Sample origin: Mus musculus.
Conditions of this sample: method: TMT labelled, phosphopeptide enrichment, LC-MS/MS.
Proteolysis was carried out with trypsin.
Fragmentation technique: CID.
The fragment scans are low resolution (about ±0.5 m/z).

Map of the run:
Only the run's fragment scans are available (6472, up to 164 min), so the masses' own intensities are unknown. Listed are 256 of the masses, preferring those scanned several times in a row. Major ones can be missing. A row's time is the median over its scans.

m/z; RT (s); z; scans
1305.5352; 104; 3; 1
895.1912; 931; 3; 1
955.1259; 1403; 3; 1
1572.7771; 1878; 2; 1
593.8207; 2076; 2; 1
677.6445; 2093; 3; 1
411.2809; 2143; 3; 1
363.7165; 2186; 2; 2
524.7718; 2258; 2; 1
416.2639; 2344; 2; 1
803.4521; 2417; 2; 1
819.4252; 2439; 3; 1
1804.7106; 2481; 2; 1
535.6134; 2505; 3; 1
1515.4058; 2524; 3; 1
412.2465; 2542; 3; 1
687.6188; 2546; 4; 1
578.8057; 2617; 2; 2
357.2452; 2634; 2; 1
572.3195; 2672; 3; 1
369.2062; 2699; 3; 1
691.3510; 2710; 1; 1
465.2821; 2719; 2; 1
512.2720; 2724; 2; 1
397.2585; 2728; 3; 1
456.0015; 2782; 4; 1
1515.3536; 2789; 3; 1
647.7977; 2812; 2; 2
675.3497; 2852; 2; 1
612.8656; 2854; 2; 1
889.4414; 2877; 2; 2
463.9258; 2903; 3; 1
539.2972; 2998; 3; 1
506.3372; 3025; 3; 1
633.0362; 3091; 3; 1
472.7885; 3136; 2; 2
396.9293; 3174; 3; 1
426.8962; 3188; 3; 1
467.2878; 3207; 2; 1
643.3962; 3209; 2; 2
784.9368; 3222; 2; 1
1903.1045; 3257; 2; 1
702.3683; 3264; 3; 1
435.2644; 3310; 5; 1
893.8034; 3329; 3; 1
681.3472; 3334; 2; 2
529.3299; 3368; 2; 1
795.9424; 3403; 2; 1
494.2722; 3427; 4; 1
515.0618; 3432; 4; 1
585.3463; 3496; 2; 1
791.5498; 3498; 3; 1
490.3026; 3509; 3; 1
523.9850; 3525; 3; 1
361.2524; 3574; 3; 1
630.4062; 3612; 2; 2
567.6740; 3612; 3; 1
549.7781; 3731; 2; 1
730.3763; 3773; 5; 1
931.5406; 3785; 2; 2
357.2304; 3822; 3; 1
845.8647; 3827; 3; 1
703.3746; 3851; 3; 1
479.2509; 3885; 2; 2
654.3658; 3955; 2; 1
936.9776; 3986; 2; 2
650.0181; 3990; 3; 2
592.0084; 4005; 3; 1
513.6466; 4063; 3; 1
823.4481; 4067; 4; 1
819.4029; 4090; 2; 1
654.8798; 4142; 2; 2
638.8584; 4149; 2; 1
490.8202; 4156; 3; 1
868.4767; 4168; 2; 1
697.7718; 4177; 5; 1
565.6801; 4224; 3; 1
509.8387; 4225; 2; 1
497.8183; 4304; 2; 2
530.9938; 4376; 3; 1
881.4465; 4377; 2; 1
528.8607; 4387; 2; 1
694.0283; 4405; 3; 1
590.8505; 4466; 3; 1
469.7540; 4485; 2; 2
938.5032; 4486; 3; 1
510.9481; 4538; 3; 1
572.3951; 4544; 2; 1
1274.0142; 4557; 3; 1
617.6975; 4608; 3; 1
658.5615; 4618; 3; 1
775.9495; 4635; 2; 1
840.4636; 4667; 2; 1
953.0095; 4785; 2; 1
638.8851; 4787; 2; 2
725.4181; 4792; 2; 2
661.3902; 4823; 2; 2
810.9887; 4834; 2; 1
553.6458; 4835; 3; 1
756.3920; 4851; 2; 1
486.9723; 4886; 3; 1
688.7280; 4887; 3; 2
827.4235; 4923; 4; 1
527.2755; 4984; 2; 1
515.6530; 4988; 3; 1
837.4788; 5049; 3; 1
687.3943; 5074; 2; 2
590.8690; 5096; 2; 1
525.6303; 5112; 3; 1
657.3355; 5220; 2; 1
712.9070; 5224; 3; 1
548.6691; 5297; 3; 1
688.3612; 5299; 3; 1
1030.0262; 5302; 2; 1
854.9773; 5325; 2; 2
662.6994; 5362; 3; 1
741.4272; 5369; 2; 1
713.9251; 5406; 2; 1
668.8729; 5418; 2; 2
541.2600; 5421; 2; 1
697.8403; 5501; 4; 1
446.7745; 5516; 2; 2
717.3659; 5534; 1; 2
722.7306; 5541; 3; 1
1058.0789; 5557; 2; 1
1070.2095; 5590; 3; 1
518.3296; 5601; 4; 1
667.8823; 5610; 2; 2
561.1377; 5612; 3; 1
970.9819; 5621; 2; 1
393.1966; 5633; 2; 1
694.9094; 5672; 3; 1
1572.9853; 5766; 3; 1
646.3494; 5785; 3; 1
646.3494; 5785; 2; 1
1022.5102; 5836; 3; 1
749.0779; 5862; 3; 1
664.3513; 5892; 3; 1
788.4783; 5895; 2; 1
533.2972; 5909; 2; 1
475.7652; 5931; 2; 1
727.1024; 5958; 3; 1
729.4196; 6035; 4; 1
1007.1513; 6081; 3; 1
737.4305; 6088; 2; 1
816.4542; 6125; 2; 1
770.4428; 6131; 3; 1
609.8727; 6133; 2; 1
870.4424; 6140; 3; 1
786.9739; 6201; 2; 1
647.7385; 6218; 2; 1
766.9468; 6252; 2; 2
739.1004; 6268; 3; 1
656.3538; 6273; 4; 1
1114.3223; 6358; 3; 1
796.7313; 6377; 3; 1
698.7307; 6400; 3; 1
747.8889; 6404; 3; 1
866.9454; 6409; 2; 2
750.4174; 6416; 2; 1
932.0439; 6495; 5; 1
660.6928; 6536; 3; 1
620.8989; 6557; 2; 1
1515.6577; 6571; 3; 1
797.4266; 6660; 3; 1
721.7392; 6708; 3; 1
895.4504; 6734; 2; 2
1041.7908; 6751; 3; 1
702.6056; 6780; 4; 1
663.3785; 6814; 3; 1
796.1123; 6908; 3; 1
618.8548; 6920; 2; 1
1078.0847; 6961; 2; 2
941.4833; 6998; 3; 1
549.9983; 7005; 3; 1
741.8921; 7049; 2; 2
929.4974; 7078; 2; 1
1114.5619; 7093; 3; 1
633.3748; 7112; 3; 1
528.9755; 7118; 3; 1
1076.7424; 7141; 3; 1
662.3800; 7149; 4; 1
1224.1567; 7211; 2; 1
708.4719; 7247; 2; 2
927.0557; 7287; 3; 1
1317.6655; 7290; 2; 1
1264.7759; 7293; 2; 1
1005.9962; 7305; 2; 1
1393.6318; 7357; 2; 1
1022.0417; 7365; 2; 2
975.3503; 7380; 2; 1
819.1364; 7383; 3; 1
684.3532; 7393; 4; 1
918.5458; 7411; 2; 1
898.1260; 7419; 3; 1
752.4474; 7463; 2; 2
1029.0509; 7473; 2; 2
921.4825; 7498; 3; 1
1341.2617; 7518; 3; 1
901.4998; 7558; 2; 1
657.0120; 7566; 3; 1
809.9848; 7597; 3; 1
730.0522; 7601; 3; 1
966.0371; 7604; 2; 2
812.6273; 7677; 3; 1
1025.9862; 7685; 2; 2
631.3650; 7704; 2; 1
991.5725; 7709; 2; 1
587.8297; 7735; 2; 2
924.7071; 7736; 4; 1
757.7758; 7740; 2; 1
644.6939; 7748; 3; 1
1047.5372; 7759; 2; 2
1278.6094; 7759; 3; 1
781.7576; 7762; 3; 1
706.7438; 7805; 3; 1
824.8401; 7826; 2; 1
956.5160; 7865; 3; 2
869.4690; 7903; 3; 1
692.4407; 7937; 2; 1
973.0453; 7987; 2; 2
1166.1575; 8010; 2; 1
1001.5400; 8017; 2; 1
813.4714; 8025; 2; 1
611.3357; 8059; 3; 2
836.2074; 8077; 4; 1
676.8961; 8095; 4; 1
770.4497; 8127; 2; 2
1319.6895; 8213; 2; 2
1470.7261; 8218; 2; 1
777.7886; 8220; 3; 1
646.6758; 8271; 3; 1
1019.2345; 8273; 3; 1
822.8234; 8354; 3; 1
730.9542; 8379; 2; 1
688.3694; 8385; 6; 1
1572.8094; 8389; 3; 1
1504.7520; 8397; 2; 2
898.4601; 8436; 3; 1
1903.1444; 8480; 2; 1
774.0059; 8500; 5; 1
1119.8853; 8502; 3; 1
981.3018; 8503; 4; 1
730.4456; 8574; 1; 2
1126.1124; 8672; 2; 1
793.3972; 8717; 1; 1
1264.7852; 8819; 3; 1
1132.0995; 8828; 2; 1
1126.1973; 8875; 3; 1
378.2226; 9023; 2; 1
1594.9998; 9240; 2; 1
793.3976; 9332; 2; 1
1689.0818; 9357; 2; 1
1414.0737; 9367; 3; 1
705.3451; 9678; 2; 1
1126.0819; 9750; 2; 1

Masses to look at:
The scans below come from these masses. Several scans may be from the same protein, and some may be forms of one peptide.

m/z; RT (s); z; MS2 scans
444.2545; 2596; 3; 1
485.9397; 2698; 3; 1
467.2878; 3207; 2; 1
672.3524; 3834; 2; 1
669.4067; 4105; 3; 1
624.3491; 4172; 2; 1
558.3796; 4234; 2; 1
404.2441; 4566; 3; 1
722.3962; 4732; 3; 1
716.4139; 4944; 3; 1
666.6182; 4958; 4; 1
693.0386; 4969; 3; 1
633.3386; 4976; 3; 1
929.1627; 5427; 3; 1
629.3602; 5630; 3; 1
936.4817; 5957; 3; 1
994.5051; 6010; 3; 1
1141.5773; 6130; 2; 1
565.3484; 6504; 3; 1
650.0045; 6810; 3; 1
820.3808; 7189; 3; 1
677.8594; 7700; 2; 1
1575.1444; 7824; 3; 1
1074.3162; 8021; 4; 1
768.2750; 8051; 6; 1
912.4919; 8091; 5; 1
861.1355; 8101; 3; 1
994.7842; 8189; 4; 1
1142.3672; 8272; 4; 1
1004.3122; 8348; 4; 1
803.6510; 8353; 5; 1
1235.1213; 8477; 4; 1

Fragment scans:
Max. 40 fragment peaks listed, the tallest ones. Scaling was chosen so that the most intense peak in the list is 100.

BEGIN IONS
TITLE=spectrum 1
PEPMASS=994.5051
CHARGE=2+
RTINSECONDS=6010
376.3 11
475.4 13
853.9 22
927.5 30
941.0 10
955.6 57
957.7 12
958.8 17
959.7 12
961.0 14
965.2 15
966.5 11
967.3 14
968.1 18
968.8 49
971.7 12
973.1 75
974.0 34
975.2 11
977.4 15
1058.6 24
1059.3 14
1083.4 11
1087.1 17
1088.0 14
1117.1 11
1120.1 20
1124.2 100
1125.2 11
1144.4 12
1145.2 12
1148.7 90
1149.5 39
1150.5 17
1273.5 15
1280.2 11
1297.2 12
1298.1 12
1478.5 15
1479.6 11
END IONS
Peak identities: none made
Sequences that fit: no reliable match

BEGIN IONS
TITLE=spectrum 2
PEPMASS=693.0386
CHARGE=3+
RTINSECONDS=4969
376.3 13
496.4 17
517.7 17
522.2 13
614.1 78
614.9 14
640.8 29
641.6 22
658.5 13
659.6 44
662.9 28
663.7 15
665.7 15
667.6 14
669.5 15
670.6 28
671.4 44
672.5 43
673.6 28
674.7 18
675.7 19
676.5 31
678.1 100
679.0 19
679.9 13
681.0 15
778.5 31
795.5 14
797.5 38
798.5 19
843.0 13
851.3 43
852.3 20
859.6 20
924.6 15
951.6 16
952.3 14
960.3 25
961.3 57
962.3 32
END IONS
Peak identities:
797.5: y7
614.1: y10++ +LC[Carbamidomethyl]R
678.1: y11++ +E
778.5: y13++ +SL
843.0: y14++ +E
522.2: b2 +[TMT6plex]-YE
851.3: b5 +SLE
640.8: b8++ +LC[Carbamidomethyl]R
795.5: b11++ +PVL
859.6: b12++ +Q
952.3: b14++ +QG
798.5: y7 13C
852.3: b5 13C
Sequences that fit:
1. [TMT6plex]-YESLELC[Carbamidomethyl]RPVLQQGR [0.95]
Protein: Clathrin heavy chain 1 (Cltc, Q68FD5)

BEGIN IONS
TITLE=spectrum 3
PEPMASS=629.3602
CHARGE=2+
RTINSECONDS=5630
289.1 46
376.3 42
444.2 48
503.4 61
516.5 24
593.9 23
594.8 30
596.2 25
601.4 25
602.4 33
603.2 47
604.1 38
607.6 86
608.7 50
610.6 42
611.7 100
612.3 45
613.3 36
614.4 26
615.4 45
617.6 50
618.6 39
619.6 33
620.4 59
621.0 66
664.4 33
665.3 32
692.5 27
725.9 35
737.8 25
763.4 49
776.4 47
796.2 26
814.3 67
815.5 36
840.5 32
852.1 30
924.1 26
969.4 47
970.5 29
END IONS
Peak identities: none made
Sequences that fit: unknown

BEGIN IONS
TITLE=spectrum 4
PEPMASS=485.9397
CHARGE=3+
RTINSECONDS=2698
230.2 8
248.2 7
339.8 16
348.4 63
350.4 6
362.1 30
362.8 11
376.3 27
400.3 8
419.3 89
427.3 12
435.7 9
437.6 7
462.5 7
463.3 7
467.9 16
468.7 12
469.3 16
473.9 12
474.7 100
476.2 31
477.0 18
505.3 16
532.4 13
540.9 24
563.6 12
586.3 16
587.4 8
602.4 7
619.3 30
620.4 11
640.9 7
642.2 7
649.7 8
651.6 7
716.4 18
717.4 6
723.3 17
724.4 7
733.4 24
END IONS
Peak identities:
376.3: y1 +K[TMT6plex]
505.3: y2 +E
619.3: y3 +N
733.4: y4 +N
435.7: y5++ +H
400.3: b2 +[TMT6plex]-GI
586.3: b3 +W
723.3: b4 +H
362.1: b4++
419.3: b5++ +N
476.2: b6++ +N
540.9: b7++ +E
602.4: y3-NH3
716.4: y4-NH3
587.4: b3 13C
620.4: y3 13C
717.4: y4-NH3 13C
724.4: b4 13C
Sequences that fit:
1. [TMT6plex]-GIWHNNEK[TMT6plex] [0.95]
Protein: Creatine kinase U-type, mitochondrial (Ckmt1, P30275)

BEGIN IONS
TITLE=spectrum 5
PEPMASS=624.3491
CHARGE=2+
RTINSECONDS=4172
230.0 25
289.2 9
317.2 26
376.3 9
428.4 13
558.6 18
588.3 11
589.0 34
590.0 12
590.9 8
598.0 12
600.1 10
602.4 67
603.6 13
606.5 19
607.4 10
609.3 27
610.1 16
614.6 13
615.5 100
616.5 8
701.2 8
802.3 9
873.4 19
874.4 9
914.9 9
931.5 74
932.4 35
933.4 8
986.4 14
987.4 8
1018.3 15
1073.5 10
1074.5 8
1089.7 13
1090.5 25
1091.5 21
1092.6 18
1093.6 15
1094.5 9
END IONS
Peak identities:
931.5: y8
317.2: b1 +[TMT6plex]-S
701.2: b4 +PTW
802.3: b5 +T
873.4: b6 +A
986.4: b7 +L
1073.5: b8 +S
289.2: a1
615.5: precursor-H2O++
874.4: b6 13C
932.4: y8 13C
987.4: b7 13C
1074.5: b8 13C
Sequences that fit:
1. [TMT6plex]-SPTWTALSR [0.85]
Protein: Sodium/potassium-transporting ATPase subunit alpha-2 (Atp1a2, Q6PIE5)

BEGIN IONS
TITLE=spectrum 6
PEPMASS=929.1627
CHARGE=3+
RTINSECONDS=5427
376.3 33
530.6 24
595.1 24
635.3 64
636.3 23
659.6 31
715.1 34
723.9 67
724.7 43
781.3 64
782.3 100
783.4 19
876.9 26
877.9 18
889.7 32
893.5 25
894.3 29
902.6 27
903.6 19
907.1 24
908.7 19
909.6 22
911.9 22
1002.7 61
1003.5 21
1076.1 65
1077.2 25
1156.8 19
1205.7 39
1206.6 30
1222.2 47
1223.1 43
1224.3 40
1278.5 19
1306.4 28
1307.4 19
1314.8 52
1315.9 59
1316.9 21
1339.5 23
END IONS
Peak identities:
376.3: y1 +K[TMT6plex]
530.6: y5++
595.1: y6++ +E
659.6: y7++ +E
723.9: y8++ +E
781.3: y9++ +D
889.7: y11++ +TD
1002.7: y13++ +PE
1076.1: y14++ +F
1222.2: y16++ +YE
635.3: b3 +[TMT6plex]-IYE
782.3: b4 +F
1339.5: b9
1205.7: b16++
911.9: b13-H2O++
636.3: b3 13C
783.4: b4 13C
Sequences that fit:
1. [TMT6plex]-IYEFPETDDEEENK[TMT6plex]LVK[TMT6plex] [0.99]
Protein: Septin-7 (Septin7, O55131)

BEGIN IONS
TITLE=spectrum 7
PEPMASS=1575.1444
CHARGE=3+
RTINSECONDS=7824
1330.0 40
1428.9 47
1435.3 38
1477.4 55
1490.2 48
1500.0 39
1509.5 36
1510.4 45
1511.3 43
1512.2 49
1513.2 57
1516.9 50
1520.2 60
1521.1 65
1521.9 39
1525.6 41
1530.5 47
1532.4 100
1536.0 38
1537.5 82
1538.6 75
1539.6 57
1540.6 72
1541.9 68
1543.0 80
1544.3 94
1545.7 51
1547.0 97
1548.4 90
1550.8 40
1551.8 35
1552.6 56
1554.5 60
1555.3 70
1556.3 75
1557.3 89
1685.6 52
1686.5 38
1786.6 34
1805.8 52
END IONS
Peak identities: none made
Sequences that fit: no confident match

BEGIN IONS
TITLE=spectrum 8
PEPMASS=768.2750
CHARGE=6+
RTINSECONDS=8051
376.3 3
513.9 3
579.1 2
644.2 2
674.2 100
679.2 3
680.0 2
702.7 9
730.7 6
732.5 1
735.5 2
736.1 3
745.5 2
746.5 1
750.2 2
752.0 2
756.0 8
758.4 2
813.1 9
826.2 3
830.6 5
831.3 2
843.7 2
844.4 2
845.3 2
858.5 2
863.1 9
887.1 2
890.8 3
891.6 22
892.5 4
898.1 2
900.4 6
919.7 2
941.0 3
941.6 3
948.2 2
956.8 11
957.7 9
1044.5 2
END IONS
Peak identities:
376.3: y1 +K[TMT6plex]
844.4: b7
1044.5: b9 +SL
Sequences that fit:
1. [TMT6plex]-EGNASGVSLLEALDTILPPTRPTDK[TMT6plex]PLRLPLQDVYK[TMT6plex] [0.60]
Protein: Elongation factor 1-alpha 2 (Eef1a2, P62631), if the peptide is right

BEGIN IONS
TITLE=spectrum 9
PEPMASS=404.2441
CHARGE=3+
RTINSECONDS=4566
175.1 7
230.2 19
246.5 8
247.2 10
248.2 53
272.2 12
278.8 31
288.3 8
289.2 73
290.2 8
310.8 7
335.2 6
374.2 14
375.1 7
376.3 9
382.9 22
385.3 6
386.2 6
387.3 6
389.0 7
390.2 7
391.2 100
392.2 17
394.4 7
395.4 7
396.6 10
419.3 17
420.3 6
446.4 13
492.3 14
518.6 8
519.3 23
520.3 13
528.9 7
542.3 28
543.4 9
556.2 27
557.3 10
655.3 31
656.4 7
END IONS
Peak identities:
175.1: y1 +R
272.2: y2 +P
419.3: y3 +F
556.2: y4 +H
278.8: y4++
335.2: y5++ +I
542.3: b3 +[TMT6plex]-LAQ
655.3: b4 +I
420.3: y3 13C
543.4: b3 13C
557.3: y4 13C
656.4: b4 13C
Sequences that fit:
1. [TMT6plex]-LAQIHFPR [0.50]
Protein: Alpha-1-antitrypsin 1-1 (Serpina1a, P07758) (or a close relative), if the peptide is right

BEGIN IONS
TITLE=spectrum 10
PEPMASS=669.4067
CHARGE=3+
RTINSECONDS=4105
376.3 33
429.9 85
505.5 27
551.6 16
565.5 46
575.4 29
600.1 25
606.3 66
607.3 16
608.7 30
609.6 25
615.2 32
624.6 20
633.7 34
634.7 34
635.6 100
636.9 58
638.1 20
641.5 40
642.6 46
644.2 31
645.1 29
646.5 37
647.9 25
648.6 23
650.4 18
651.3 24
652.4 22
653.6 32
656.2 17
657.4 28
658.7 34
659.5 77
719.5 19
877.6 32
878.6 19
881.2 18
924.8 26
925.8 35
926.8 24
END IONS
Peak identities:
376.3: y1 +K[TMT6plex]
505.5: y2 +E
606.3: y3 +T
719.5: y4 +I
877.6: y6 +SA
429.9: b4++
565.5: b7++ +GTI
600.1: b8-H2O++
658.7: a2
607.3: y3 13C
878.6: y6 13C
Sequences that fit:
1. [TMT6plex]-VK[TMT6plex]GDGTISAITEK[TMT6plex] [0.85]
Protein: Sodium- and chloride-dependent GABA transporter 3 (Slc6a11, P31650)

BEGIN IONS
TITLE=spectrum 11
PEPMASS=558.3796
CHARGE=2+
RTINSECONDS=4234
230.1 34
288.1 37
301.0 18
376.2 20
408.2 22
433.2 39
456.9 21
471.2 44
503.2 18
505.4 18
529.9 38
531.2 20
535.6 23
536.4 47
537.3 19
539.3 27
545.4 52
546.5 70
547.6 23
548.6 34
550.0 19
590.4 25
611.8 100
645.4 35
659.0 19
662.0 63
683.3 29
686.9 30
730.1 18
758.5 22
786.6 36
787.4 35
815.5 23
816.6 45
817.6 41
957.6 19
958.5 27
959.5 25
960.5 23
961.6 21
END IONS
Peak identities:
376.2: y1 +K[TMT6plex]
433.2: y2 +G
546.5: y3 +I
645.4: y4 +V
758.5: y5 +L
815.5: y6 +G
408.2: y6++
301.0: b1 +[TMT6plex]-A
471.2: b3 +GL
683.3: b5 +VI
547.6: y3 13C
Sequences that fit:
1. [TMT6plex]-AGLVIGK[TMT6plex] [0.95]
Protein: Far upstream element-binding protein 1 (Fubp1, Q91WJ8) (or a close relative)

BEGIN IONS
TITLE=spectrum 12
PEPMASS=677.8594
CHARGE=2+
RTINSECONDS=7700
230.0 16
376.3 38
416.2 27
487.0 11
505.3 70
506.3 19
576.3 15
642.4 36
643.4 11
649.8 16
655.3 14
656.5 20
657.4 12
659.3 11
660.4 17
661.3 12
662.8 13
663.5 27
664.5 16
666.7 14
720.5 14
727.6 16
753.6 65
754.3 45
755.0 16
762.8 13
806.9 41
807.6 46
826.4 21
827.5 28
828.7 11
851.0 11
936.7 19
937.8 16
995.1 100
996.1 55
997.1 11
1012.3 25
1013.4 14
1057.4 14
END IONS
Peak identities:
656.5: y5
826.4: y7 +GL
1012.3: y8 +W
1013.4: y8 13C
Sequences that fit:
1. [TMT6plex]-LWGLFC[Carbamidomethyl]SSR [0.30]
Protein: Solute carrier family 12 member 5 (Slc12a5, Q91V14), if the peptide is right

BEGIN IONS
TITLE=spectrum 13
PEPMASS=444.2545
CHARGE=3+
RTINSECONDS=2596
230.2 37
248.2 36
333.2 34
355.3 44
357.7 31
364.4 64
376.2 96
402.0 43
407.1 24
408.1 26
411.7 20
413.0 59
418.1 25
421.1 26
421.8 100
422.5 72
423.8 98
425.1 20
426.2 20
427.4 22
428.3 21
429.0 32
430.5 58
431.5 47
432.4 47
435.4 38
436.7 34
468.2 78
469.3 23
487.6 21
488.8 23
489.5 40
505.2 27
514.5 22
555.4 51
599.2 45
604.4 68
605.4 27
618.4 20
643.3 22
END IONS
Peak identities:
376.2: y1 +K[TMT6plex]
489.5: y2 +L
604.4: y3 +D
468.2: b2 +[TMT6plex]-TH
599.2: b3 +M
364.4: b4++ +Q
421.8: b5++ +D
469.3: b2 13C
605.4: y3 13C
Sequences that fit:
1. [TMT6plex]-THMQDLK[TMT6plex] [0.55]
Protein: Septin-7 (Septin7, O55131) (or a close relative), if the peptide is right

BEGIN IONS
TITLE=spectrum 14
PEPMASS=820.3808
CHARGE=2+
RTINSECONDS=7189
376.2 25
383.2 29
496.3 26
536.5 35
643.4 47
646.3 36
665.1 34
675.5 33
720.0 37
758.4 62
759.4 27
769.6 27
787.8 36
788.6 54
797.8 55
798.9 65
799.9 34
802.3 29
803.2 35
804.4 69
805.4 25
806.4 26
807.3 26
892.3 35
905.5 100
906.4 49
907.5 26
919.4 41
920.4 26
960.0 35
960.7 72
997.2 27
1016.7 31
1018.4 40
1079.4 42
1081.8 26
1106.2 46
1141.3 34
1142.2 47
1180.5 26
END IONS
Peak identities: none made
Sequences that fit: unknown

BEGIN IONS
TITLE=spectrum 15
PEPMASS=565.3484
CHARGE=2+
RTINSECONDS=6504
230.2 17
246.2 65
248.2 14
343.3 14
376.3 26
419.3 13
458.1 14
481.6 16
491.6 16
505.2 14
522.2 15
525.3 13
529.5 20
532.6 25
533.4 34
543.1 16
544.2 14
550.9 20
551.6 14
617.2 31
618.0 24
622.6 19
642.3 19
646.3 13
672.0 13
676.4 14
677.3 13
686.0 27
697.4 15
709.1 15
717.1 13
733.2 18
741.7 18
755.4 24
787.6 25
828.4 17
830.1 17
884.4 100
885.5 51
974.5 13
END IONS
Peak identities:
246.2: y2 +AR
787.6: y6
343.3: b1 +[TMT6plex]-L
529.5: b2 +W
642.3: b3 +I
755.4: b4 +I
884.4: b5 +E
885.5: b5 13C
Sequences that fit:
1. [TMT6plex]-LWIIEAR [0.55]
Protein: Ras/Rap GTPase-activating protein SynGAP (Syngap1, F6SEU4), if the peptide is right

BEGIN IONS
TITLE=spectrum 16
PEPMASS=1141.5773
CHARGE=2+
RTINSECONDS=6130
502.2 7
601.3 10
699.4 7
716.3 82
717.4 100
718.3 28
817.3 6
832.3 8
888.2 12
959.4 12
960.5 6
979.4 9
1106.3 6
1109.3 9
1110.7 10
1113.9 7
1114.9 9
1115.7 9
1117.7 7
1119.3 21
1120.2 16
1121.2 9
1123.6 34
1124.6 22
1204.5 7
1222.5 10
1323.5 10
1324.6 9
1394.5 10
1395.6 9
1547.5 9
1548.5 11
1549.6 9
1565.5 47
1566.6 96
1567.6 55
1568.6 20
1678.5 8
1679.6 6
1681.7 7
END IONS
Peak identities:
717.4: y6
832.3: y7 +D
979.4: y8 +F
1222.5: y11 +GSV
1323.5: y12 +T
1394.5: y13 +A
1566.6: y15 +TA
1681.7: y16 +D
502.2: b4
601.3: b5 +V
716.3: b6 +D
817.3: b7 +T
888.2: b8 +A
959.4: b9 +A
1565.5: b15
718.3: y6 13C
960.5: b9 13C
1324.6: y12 13C
1395.6: y13 13C
1567.6: y15 13C
Sequences that fit:
1. [TMT6plex]-GTGGVDTAATGSVFDISNLDR [0.99]
Protein: Creatine kinase U-type, mitochondrial (Ckmt1, P30275)

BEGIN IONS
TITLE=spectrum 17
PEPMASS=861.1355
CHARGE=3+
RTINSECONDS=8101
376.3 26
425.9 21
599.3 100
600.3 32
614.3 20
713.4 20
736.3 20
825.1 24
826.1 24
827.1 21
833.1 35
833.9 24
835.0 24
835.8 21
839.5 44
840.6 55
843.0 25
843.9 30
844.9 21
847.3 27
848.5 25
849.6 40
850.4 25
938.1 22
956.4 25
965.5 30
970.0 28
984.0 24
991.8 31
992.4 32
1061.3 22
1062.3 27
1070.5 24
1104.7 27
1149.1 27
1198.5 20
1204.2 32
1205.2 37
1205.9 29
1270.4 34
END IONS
Peak identities:
599.3: y5
736.3: y6 +H
425.9: y7++ +N
965.5: y8 +D
614.3: b4
713.4: b5 +V
956.4: b8 +GSV
1198.5: b10 +LE
992.4: b17++
1104.7: b19++ +PQ
1204.2: b21++ +AQ
839.5: b7-H2O
600.3: y5 13C
Sequences that fit:
1. [TMT6plex]-GLTIVGSVLEGTFLDNHPQAQR [0.90]
Protein: Solute carrier family 12 member 5 (Slc12a5, Q91V14)

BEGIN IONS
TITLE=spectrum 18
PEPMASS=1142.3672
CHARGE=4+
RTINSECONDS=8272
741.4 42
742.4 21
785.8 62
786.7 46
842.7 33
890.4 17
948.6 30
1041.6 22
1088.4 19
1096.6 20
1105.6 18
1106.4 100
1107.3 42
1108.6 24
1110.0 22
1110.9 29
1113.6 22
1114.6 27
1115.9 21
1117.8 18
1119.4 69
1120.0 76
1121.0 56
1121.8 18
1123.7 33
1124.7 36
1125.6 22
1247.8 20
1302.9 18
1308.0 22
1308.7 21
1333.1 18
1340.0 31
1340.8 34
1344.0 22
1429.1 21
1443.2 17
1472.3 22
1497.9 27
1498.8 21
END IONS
Peak identities:
890.4: y6
1497.9: y25++
1041.6: b8
785.8: b11++ +K[TMT6plex]GD
842.7: b12++ +I
948.6: b14++ +PD
Sequences that fit:
1. [TMT6plex]-VAEQVGIDK[TMT6plex]GDIPDLTQAPSSLMETLEQHLNTLEGK[TMT6plex] via the M+2 peak [0.60]
Protein: Clathrin coat assembly protein AP180 (Snap91, Q61548), if the peptide is right

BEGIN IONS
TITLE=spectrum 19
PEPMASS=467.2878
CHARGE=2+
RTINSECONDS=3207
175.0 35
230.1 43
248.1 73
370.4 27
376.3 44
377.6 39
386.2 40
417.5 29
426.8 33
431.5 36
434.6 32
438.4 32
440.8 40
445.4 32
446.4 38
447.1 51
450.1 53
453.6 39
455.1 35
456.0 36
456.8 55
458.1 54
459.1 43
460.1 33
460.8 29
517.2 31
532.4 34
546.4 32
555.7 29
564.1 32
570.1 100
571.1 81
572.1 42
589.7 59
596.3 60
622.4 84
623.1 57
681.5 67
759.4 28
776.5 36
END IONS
Peak identities: none made
Sequences that fit: no peptide assigned

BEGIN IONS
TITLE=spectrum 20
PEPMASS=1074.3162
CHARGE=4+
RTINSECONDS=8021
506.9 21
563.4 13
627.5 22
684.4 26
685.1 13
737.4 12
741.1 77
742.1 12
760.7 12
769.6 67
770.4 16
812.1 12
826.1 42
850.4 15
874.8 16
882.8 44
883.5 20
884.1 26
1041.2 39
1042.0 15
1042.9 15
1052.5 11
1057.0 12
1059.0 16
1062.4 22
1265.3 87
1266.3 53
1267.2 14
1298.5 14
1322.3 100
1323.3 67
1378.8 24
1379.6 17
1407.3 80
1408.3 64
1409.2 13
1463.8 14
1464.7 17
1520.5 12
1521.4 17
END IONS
Peak identities:
1265.3: y20++
1322.3: y21++ +N
1407.3: y23++ +GI
1057.0: y26+++ +QNL
506.9: b6++
563.4: b7++ +L
627.5: b8++ +Q
684.4: b9++ +N
741.1: b10++ +L
769.6: b11++ +G
826.1: b12++ +I
882.8: b13++ +N
1378.8: y22++ or y9-H2O
1463.8: y24++ or b10-NH3
Sequences that fit:
1. [TMT6plex]-FQEHLQLQNLGINPANIGFSTLTMESDK[TMT6plex]FIC[Carbamidomethyl]IR via the M+1 peak [0.65]
2. [TMT6plex]-FQEHLQLQNLGINPAN[Deamidated]IGFSTLTMESDK[TMT6plex]FIC[Carbamidomethyl]IR [0.05]
3. [TMT6plex]-FQEHLQLQNLGIN[Deamidated]PANIGFSTLTMESDK[TMT6plex]FIC[Carbamidomethyl]IR [0.05]
Protein: Clathrin heavy chain 1 (Cltc, Q68FD5), if the peptide is right

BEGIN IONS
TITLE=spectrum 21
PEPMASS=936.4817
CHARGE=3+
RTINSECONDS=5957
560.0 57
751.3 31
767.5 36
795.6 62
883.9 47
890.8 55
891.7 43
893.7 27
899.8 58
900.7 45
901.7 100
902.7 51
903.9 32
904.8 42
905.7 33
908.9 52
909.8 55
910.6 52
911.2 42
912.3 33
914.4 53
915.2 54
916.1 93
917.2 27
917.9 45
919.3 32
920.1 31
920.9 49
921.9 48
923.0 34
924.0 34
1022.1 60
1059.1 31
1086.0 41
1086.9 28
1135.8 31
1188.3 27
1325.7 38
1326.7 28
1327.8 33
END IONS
Peak identities:
560.0: b6++
1022.1: b13++
1086.0: b14++ +Q
Sequences that fit:
1. [TMT6plex]-ADETK[TMT6plex]DEQFEEYVQNFK[TMT6plex] [0.30]
Protein: Amphiphysin (Amph, Q7TQF7), if the peptide is right

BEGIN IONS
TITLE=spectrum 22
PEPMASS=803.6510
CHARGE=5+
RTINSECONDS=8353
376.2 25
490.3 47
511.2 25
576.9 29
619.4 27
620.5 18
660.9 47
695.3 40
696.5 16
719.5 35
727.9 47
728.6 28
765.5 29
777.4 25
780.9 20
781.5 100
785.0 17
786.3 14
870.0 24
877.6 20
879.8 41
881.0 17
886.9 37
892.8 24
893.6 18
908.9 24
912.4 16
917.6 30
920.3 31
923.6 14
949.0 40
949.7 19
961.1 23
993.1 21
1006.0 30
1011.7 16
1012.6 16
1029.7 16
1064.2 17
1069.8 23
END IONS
Peak identities:
376.2: y1 +K[TMT6plex]
490.3: y2 +N
619.4: y3 +E
777.4: y5 +GT
917.6: y14++
1069.8: y25+++
511.2: b3 +[TMT6plex]-IAP
695.3: b5 +AL
912.4: b16++
877.6: b7-H2O
1011.7: y23+++ or a9
696.5: b5 13C
Sequences that fit:
1. [TMT6plex]-IAPALISSGISVVEQEK[TMT6plex]LDNLMLELDGTENK[TMT6plex] [0.90]
Protein: Gamma-enolase (Eno2, P17183)

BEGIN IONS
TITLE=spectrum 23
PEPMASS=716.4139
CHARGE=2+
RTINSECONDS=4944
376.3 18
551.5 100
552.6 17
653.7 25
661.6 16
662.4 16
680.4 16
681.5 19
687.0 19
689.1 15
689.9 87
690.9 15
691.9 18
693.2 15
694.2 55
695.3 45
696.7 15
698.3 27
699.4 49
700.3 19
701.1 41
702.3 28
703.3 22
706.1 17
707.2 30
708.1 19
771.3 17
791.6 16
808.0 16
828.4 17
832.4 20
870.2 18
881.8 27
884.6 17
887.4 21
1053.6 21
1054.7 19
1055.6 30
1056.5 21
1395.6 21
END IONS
Peak identities:
376.3: y1 +K[TMT6plex]
887.4: y5
771.3: b5
870.2: b6 +V
707.2: precursor-H2O++
Sequences that fit:
1. [TMT6plex]-EVSPEVWK[TMT6plex] [0.40]
Protein: Acylglycerol kinase, mitochondrial (Agk, Q9ESW4), if the peptide is right

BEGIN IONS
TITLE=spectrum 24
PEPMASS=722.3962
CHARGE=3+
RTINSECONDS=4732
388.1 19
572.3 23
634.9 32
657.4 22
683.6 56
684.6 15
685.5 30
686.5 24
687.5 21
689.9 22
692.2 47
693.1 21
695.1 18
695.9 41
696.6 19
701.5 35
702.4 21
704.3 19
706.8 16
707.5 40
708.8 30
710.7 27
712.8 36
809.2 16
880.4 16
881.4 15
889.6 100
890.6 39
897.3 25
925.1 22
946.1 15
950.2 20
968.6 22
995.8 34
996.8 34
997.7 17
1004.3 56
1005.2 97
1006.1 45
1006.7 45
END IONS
Peak identities:
897.3: y7
889.6: y13++
925.1: y14++ +A
388.1: b2 +[TMT6plex]-SA
572.3: b4 +PS
685.5: b5 +I
634.9: b8++ +PK[TMT6plex]E
809.2: b11++ +NFS
995.8: b14++ +C[Carbamidomethyl]LT
657.4: a5
692.2: b9++ or y9++
Sequences that fit:
1. [TMT6plex]-SAPSIPK[TMT6plex]ENFSC[Carbamidomethyl]LTR [0.85]
Protein: Malate dehydrogenase, cytoplasmic (Mdh1, P14152)

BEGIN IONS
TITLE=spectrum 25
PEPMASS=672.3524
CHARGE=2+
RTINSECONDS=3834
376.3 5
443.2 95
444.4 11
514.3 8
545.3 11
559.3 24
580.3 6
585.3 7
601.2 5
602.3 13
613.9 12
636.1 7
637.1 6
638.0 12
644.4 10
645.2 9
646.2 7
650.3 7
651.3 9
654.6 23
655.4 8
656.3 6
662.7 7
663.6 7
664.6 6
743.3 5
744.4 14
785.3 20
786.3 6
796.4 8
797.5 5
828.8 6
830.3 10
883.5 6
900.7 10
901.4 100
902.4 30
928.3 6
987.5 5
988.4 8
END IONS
Peak identities:
443.2: y6
514.3: y7 +A
785.3: y10 +PSS
559.3: b3 +[TMT6plex]-SEL
743.3: b5 +PS
830.3: b6 +S
901.4: b7 +A
883.5: b7-H2O
444.4: y6 13C
786.3: y10 13C
902.4: b7 13C
Sequences that fit:
1. [TMT6plex]-SELPSSAPGGGGV [0.90]
Protein: FXYD domain-containing ion transport regulator 7 (Fxyd7, P59648)

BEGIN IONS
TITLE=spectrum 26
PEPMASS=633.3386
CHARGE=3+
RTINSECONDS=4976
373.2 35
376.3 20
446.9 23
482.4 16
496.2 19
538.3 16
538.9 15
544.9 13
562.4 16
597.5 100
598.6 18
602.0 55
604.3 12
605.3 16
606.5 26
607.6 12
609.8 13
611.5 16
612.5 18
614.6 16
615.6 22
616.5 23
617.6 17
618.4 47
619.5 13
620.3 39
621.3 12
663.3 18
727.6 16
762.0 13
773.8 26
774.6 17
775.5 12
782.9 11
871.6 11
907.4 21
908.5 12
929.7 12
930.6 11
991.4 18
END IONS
Peak identities:
376.3: y1 +K[TMT6plex]
562.4: y3 +GE
663.3: y4 +T
907.4: y6 +PF
373.2: b4++
446.9: b5++ +F
991.4: b6 +V
496.2: b6++
544.9: b7++ +P
618.4: b8++ +F
762.0: b11++ +TGE
908.5: y6 13C
Sequences that fit:
1. [TMT6plex]-DREDFVPFTGEK[TMT6plex] [0.90]
Protein: Tropomodulin-2 (Tmod2, Q9JKK7)

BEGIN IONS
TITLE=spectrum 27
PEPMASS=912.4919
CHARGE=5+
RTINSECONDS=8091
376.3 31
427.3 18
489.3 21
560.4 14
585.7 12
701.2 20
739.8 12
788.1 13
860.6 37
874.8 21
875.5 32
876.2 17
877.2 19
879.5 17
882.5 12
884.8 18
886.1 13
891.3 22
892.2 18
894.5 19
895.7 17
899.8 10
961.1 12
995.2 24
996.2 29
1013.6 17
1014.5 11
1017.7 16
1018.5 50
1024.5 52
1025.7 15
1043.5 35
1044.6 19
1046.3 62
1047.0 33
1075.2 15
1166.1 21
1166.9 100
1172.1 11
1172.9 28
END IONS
Peak identities:
376.3: y1 +K[TMT6plex]
489.3: y2 +L
560.4: y3 +A
1043.5: y8
701.2: y9++ +K[TMT6plex]
788.1: y11++ +SS
427.3: b5++
860.6: b13++
1044.6: y8 13C
Sequences that fit:
1. [TMT6plex]-VHEEEIAELQAQIQYAQISVEMDVSSK[TMT6plex]PDLSAALK[TMT6plex] via the M+1 peak [0.85]
Protein: Neurofilament light polypeptide (Nefl, P08551)

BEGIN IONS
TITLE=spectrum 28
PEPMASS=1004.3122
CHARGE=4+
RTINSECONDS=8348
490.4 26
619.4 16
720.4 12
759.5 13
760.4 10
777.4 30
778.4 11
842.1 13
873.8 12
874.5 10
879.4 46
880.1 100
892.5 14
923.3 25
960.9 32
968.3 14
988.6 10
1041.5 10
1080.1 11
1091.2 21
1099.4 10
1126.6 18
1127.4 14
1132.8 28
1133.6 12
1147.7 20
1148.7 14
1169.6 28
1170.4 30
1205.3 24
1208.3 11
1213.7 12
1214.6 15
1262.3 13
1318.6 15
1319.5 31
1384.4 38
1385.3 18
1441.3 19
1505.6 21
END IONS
The same neutral mass as scan 22, at another charge and at about the same time. The peaks in common include scan 22's y2, y3 and y5.
Peak identities:
490.4: y2 +NK[TMT6plex]
619.4: y3 +E
720.4: y4 +T
777.4: y5 +G
892.5: y6 +D
1091.2: b17++
1147.7: b18++ +L
1205.3: b19++ +D
1262.3: b20++ +N
1384.4: b22++ +LM
1505.6: b24++ +LE
759.5: y5-H2O
874.5: y6-H2O
988.6: y7-NH3
778.4: y5 13C
Sequences that fit:
1. [TMT6plex]-IAPALISSGISVVEQEK[TMT6plex]LDNLMLELDGTENK[TMT6plex] [0.90]
Protein: Gamma-enolase (Eno2, P17183)

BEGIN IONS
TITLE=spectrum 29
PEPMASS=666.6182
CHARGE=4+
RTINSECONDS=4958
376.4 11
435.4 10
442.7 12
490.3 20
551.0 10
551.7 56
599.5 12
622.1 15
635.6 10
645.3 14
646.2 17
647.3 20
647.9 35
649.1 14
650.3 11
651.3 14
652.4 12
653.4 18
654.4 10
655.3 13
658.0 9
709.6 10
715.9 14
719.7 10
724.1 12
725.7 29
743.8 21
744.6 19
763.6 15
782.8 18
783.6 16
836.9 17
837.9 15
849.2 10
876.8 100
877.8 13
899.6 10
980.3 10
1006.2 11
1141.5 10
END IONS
Peak identities:
376.4: y1 +K[TMT6plex]
490.3: y2 +N
653.4: y3 +Y
435.4: b5++
1006.2: b13++
763.6: b15+++ +YN
654.4: y3 13C
Sequences that fit:
1. [TMT6plex]-LQFHNVK[TMT6plex]PEC[Carbamidomethyl]LDAYNK[TMT6plex] [0.55]
Protein: Protein NipSnap homolog 2 (Nipsnap2, O55126), if the peptide is right

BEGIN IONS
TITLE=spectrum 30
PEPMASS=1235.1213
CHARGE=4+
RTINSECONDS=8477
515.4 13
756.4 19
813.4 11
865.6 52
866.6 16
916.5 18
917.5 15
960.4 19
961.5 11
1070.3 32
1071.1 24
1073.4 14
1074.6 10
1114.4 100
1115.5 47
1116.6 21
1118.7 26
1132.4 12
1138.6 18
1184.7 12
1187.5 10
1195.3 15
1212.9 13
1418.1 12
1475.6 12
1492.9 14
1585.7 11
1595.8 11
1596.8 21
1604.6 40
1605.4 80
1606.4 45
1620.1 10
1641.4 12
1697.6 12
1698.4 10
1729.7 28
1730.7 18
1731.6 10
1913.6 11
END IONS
Peak identities:
916.5: y5
1114.4: y7 +PT
1585.7: y12
1138.6: y18++
1195.3: y19++ +L
1418.1: y23++
1604.6: y26++ +PEF
1070.3: y26+++
1697.6: y28++ +NA
1212.9: y30+++ +LE
515.4: b3 +[TMT6plex]-GLD
756.4: b5 +LQ
813.4: b6 +G
960.4: b7 +F
1073.4: b8 +L
1187.5: b9 +N
1729.7: b14
865.6: b14++
1620.1: b27++
1595.8: y26-H2O++
961.5: b7 13C
1074.6: b8 13C
1115.5: y7 13C
1730.7: b14 13C
Sequences that fit:
1. [TMT6plex]-GLDLQGFLNDLENAPEFSIFVLHAC[Carbamidomethyl]AHNPTGTDPTPEQWK[TMT6plex] [0.90]
Protein: Aspartate aminotransferase, cytoplasmic (Got1, P05201)

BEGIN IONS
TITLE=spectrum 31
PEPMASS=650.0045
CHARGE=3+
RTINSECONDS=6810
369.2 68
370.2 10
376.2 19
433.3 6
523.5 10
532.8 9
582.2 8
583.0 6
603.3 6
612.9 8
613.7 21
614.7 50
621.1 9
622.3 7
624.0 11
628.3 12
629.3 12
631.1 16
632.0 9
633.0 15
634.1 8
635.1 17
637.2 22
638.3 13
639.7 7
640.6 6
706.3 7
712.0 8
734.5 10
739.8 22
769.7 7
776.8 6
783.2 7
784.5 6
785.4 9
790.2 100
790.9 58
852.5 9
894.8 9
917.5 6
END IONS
Peak identities:
369.2: y3 +PPR
785.4: y6 +EWT
917.5: b7
532.8: b8++ +F
582.2: b9++ +V
739.8: b11++ +EW
790.2: b12++ +T
628.3: b4-H2O
370.2: y3 13C
Sequences that fit:
1. [TMT6plex]-DVSDTVAFVEWTPPR [0.60]
Protein: Tenascin-R (Tnr, Q8BYI9), if the peptide is right

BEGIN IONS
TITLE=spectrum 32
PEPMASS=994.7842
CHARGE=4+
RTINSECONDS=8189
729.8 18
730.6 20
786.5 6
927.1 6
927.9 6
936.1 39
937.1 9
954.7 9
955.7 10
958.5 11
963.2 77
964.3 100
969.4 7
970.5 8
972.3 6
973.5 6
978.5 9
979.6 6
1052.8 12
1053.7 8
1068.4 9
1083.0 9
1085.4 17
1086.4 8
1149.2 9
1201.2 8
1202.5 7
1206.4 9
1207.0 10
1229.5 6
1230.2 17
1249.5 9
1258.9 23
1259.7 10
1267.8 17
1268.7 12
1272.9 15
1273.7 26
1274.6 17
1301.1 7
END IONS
Peak identities:
1052.8: y16++
1202.5: y19++ +NAD
964.3: y21+++ +K[TMT6plex]Q
1083.0: y24+++ +LED
1206.4: y27+++ +LQE
970.5: b6
1085.4: b7 +D
936.1: b12++
1201.2: b17++
1258.9: b18++ +D
1086.4: b7 13C
Sequences that fit:
1. [TMT6plex]-QLQELEDK[TMT6plex]QNADISAMQDTINK[TMT6plex]LENELR via the M+2 peak [0.90]
Protein: Neurofilament light polypeptide (Nefl, P08551)

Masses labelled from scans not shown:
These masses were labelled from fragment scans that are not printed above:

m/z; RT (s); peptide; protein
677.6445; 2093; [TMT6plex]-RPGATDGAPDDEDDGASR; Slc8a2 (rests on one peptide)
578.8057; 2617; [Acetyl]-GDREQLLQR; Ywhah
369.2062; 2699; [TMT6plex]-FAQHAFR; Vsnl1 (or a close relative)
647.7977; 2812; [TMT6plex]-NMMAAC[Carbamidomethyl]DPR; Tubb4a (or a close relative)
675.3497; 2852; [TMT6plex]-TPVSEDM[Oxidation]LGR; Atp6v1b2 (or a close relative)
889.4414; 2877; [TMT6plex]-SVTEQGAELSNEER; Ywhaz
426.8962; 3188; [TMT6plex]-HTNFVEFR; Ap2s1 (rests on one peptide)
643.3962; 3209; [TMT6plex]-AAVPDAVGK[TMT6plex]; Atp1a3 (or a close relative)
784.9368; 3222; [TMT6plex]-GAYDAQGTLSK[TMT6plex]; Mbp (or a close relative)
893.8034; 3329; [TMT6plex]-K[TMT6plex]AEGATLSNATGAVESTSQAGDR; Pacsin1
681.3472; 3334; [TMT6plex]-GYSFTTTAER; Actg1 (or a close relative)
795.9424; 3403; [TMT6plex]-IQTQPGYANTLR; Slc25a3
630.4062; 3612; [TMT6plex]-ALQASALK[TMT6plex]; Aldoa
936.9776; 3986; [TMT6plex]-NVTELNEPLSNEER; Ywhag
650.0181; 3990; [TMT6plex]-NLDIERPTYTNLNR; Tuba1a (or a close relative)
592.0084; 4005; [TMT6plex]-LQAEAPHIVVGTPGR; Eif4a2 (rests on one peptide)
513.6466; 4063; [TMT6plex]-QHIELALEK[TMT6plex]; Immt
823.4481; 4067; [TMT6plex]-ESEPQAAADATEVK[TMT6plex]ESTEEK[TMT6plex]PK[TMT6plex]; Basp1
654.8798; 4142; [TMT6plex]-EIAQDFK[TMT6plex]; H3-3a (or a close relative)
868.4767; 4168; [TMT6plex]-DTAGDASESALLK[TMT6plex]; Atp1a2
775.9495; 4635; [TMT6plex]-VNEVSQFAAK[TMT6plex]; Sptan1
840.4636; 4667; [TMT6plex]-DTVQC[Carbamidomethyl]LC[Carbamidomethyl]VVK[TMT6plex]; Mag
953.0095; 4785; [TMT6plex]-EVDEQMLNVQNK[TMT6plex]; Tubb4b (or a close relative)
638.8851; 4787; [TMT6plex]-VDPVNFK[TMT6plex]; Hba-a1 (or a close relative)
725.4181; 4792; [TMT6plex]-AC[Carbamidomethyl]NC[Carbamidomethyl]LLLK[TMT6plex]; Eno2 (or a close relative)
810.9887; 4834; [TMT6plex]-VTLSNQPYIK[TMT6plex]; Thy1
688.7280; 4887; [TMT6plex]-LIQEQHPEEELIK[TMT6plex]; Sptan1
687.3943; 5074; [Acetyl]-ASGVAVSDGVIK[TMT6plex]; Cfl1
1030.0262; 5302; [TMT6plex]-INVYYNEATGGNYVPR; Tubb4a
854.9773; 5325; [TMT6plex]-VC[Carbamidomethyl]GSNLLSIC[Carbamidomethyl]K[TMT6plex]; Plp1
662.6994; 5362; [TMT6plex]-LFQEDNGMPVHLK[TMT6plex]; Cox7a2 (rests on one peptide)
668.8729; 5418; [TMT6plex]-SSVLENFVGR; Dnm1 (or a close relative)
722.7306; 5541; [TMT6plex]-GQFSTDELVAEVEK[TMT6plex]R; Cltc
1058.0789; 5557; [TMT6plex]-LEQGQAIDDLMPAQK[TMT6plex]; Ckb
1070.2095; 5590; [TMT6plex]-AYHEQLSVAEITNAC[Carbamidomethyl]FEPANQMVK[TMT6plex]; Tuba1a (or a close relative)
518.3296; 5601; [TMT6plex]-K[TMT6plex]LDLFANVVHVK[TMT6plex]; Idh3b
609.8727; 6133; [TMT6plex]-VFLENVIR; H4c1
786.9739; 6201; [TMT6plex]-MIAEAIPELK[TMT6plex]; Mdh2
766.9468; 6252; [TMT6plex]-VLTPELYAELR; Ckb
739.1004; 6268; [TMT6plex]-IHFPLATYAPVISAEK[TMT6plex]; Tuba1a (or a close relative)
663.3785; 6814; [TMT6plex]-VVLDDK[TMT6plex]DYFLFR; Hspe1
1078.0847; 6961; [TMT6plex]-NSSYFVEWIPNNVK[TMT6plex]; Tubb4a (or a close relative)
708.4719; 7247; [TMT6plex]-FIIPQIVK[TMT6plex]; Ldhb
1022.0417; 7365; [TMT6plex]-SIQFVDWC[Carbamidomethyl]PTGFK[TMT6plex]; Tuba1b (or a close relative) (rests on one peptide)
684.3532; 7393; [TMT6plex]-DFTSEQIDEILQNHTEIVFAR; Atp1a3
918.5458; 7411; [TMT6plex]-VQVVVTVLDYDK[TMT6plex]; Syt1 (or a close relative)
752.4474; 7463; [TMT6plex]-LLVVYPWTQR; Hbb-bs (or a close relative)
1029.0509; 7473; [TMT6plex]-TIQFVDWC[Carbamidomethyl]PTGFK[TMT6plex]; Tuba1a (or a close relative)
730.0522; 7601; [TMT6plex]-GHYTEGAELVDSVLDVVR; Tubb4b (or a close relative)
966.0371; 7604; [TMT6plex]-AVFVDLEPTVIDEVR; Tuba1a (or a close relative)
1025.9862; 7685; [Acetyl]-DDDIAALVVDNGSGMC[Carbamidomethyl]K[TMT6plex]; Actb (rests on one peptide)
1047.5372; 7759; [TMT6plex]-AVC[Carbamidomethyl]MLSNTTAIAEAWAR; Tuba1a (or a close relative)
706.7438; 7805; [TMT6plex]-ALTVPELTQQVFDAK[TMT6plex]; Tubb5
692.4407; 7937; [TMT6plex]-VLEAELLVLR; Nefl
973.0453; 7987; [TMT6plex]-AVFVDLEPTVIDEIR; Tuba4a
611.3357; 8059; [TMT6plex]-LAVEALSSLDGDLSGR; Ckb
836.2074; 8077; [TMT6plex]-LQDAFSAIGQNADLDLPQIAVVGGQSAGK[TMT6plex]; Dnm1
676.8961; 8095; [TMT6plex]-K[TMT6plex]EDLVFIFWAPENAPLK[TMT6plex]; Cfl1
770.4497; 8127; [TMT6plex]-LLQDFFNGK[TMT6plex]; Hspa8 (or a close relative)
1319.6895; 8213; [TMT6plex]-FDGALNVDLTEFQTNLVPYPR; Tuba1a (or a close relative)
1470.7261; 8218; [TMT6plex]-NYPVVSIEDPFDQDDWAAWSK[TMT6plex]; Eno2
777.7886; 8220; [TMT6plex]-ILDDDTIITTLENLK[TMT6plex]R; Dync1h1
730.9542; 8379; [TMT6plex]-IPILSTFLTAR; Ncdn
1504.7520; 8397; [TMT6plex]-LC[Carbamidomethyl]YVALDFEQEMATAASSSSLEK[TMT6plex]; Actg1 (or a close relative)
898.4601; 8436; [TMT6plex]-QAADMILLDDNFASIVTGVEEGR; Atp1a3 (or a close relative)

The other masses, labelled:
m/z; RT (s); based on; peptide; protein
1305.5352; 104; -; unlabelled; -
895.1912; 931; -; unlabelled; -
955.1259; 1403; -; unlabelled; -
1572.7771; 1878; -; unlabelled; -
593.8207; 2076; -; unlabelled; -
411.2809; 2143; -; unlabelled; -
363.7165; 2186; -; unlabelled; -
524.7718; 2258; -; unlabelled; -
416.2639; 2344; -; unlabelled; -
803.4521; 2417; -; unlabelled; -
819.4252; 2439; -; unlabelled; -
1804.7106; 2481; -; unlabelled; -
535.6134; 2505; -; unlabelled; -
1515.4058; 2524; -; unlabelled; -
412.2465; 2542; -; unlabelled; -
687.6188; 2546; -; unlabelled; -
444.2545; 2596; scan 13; [TMT6plex]-THMQDLK[TMT6plex] (uncertain); Septin7 (or a close relative), if the peptide is right
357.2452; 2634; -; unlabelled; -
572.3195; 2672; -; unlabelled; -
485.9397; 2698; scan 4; [TMT6plex]-GIWHNNEK[TMT6plex]; Ckmt1
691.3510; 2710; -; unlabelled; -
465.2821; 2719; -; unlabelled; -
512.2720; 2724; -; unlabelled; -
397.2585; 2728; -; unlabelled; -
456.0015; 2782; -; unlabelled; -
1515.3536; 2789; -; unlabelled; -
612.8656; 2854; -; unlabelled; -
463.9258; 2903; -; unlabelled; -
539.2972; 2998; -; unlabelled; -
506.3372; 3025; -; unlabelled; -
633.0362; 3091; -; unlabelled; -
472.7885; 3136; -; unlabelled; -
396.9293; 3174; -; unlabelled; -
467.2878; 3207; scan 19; unlabelled; -
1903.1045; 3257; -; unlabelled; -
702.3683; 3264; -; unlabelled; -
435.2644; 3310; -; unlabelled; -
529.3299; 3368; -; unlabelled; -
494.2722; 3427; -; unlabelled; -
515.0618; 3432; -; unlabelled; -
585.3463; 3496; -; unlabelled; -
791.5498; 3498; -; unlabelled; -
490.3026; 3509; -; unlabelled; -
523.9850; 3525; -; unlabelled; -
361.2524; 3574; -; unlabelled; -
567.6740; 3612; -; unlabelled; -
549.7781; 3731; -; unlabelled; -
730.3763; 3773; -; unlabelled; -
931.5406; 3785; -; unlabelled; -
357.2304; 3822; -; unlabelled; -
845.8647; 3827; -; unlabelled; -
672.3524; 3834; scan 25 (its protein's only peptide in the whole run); [TMT6plex]-SELPSSAPGGGGV; Fxyd7 (rests on one peptide)
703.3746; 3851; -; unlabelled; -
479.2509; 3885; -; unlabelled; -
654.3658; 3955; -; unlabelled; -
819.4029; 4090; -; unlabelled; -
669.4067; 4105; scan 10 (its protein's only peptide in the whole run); [TMT6plex]-VK[TMT6plex]GDGTISAITEK[TMT6plex]; Slc6a11 (rests on one peptide)
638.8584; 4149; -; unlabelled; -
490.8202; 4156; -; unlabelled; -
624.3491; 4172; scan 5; [TMT6plex]-SPTWTALSR; Atp1a2
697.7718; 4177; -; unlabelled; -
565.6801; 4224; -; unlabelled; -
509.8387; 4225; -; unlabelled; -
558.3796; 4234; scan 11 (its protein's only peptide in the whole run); [TMT6plex]-AGLVIGK[TMT6plex]; Fubp1 (or a close relative) (rests on one peptide)
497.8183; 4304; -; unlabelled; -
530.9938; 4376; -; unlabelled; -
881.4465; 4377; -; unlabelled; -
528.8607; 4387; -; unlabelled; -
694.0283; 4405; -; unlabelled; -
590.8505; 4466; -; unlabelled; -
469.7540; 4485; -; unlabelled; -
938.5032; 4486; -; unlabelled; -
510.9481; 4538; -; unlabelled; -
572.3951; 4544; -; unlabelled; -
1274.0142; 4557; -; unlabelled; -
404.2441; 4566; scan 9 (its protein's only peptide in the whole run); [TMT6plex]-LAQIHFPR (only a guess); Serpina1a (or a close relative), if the peptide is right (rests on one peptide)
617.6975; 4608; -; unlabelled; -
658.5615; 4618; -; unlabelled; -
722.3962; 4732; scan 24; [TMT6plex]-SAPSIPK[TMT6plex]ENFSC[Carbamidomethyl]LTR; Mdh1
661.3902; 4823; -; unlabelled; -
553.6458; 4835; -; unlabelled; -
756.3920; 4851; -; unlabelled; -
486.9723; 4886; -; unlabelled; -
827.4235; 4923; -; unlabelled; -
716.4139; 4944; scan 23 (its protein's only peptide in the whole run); [TMT6plex]-EVSPEVWK[TMT6plex] (only a guess); Agk, if the peptide is right (rests on one peptide)
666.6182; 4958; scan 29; [TMT6plex]-LQFHNVK[TMT6plex]PEC[Carbamidomethyl]LDAYNK[TMT6plex] (uncertain); Nipsnap2, if the peptide is right
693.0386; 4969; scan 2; [TMT6plex]-YESLELC[Carbamidomethyl]RPVLQQGR; Cltc
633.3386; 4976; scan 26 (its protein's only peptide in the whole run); [TMT6plex]-DREDFVPFTGEK[TMT6plex]; Tmod2 (rests on one peptide)
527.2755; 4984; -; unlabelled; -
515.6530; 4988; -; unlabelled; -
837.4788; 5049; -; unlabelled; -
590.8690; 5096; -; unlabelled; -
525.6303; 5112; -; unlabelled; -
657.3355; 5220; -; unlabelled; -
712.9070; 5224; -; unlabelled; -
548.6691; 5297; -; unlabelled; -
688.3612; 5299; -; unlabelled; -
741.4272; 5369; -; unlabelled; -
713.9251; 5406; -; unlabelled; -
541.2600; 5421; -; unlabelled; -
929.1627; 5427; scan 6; [TMT6plex]-IYEFPETDDEEENK[TMT6plex]LVK[TMT6plex]; Septin7
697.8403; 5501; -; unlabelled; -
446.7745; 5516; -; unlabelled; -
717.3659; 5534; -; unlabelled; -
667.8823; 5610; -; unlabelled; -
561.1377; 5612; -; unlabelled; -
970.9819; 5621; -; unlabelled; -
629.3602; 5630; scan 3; unlabelled; -
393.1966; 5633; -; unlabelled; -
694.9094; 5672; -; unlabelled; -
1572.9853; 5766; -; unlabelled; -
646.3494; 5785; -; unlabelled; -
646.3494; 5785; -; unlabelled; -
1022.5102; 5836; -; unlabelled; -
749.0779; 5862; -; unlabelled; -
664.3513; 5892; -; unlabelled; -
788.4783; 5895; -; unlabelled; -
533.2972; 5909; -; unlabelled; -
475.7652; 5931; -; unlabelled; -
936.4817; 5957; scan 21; [TMT6plex]-ADETK[TMT6plex]DEQFEEYVQNFK[TMT6plex] (only a guess); Amph, if the peptide is right
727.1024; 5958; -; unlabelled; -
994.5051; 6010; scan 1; unlabelled; -
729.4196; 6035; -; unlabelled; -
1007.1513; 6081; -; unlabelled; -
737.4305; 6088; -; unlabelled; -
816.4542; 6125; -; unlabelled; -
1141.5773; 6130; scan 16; [TMT6plex]-GTGGVDTAATGSVFDISNLDR; Ckmt1
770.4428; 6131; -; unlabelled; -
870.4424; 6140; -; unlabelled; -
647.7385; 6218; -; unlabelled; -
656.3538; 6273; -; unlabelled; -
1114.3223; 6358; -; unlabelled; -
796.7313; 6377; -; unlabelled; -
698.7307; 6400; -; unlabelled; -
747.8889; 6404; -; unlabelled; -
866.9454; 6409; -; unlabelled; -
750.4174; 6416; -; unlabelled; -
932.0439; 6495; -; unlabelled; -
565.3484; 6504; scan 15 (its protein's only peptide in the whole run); [TMT6plex]-LWIIEAR (uncertain); Syngap1, if the peptide is right (rests on one peptide)
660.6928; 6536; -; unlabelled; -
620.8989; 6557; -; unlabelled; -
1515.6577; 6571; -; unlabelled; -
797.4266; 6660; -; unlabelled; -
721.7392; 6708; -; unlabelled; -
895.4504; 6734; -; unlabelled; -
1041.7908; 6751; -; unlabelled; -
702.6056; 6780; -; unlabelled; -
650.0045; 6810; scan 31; [TMT6plex]-DVSDTVAFVEWTPPR (uncertain); Tnr, if the peptide is right
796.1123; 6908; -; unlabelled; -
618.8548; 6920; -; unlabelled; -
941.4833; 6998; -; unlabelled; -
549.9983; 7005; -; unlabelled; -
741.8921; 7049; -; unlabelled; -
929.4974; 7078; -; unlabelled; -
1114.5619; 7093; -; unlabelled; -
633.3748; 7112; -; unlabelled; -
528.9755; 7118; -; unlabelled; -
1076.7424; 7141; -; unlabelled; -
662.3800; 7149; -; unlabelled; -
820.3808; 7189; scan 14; unlabelled; -
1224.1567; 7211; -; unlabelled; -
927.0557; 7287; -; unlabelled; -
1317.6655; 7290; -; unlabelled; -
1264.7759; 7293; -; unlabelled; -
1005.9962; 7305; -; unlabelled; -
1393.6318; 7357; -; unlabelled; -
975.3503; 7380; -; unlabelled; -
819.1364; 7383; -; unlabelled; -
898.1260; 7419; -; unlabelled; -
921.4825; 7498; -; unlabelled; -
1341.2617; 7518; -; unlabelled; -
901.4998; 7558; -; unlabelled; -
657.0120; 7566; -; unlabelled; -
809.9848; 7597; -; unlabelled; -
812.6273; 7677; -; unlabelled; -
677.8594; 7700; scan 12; [TMT6plex]-LWGLFC[Carbamidomethyl]SSR (only a guess); Slc12a5, if the peptide is right
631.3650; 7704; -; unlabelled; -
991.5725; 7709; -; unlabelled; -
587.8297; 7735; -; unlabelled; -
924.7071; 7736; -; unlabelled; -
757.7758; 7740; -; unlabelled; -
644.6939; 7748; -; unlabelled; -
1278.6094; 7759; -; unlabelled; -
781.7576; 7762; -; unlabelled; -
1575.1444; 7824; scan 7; unlabelled; -
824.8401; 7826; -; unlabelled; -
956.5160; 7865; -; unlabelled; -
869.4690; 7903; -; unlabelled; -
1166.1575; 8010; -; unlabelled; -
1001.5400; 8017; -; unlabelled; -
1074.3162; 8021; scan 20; [TMT6plex]-FQEHLQLQNLGINPANIGFSTLTMESDK[TMT6plex]FIC[Carbamidomethyl]IR via the M+1 peak (uncertain); Cltc, if the peptide is right
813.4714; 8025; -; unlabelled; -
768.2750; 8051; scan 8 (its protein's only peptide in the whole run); [TMT6plex]-EGNASGVSLLEALDTILPPTRPTDK[TMT6plex]PLRLPLQDVYK[TMT6plex] (uncertain); Eef1a2, if the peptide is right (rests on one peptide)
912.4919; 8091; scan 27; [TMT6plex]-VHEEEIAELQAQIQYAQISVEMDVSSK[TMT6plex]PDLSAALK[TMT6plex] via the M+1 peak; Nefl
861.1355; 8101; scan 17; [TMT6plex]-GLTIVGSVLEGTFLDNHPQAQR; Slc12a5
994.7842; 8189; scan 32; [TMT6plex]-QLQELEDK[TMT6plex]QNADISAMQDTINK[TMT6plex]LENELR via the M+2 peak; Nefl
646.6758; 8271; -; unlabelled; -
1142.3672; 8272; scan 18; [TMT6plex]-VAEQVGIDK[TMT6plex]GDIPDLTQAPSSLMETLEQHLNTLEGK[TMT6plex] via the M+2 peak (uncertain); Snap91, if the peptide is right
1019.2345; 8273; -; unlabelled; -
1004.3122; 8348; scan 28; [TMT6plex]-IAPALISSGISVVEQEK[TMT6plex]LDNLMLELDGTENK[TMT6plex]; Eno2
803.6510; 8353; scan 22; [TMT6plex]-IAPALISSGISVVEQEK[TMT6plex]LDNLMLELDGTENK[TMT6plex]; Eno2
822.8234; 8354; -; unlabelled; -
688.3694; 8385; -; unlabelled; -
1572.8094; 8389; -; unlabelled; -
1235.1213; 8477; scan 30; [TMT6plex]-GLDLQGFLNDLENAPEFSIFVLHAC[Carbamidomethyl]AHNPTGTDPTPEQWK[TMT6plex]; Got1
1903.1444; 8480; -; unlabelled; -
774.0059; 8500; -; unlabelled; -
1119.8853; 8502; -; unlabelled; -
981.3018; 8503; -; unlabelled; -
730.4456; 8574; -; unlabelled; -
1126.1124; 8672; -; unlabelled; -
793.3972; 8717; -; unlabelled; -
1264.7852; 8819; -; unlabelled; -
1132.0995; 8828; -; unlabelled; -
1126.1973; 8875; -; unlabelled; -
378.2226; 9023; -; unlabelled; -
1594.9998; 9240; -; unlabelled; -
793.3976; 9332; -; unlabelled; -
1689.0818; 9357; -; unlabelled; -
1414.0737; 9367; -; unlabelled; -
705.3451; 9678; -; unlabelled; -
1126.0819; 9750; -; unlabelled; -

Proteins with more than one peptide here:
- Scans 4 and 16: 2 peptides of Creatine kinase U-type, mitochondrial (Ckmt1, P30275). These scans cover residues 250-257 and 355-375 of its 418 residues.
- Scans 27 and 32: 2 peptides of Neurofilament light polypeptide (Nefl, P08551). These scans cover residues 226-260 and 333-360 of its 543 residues.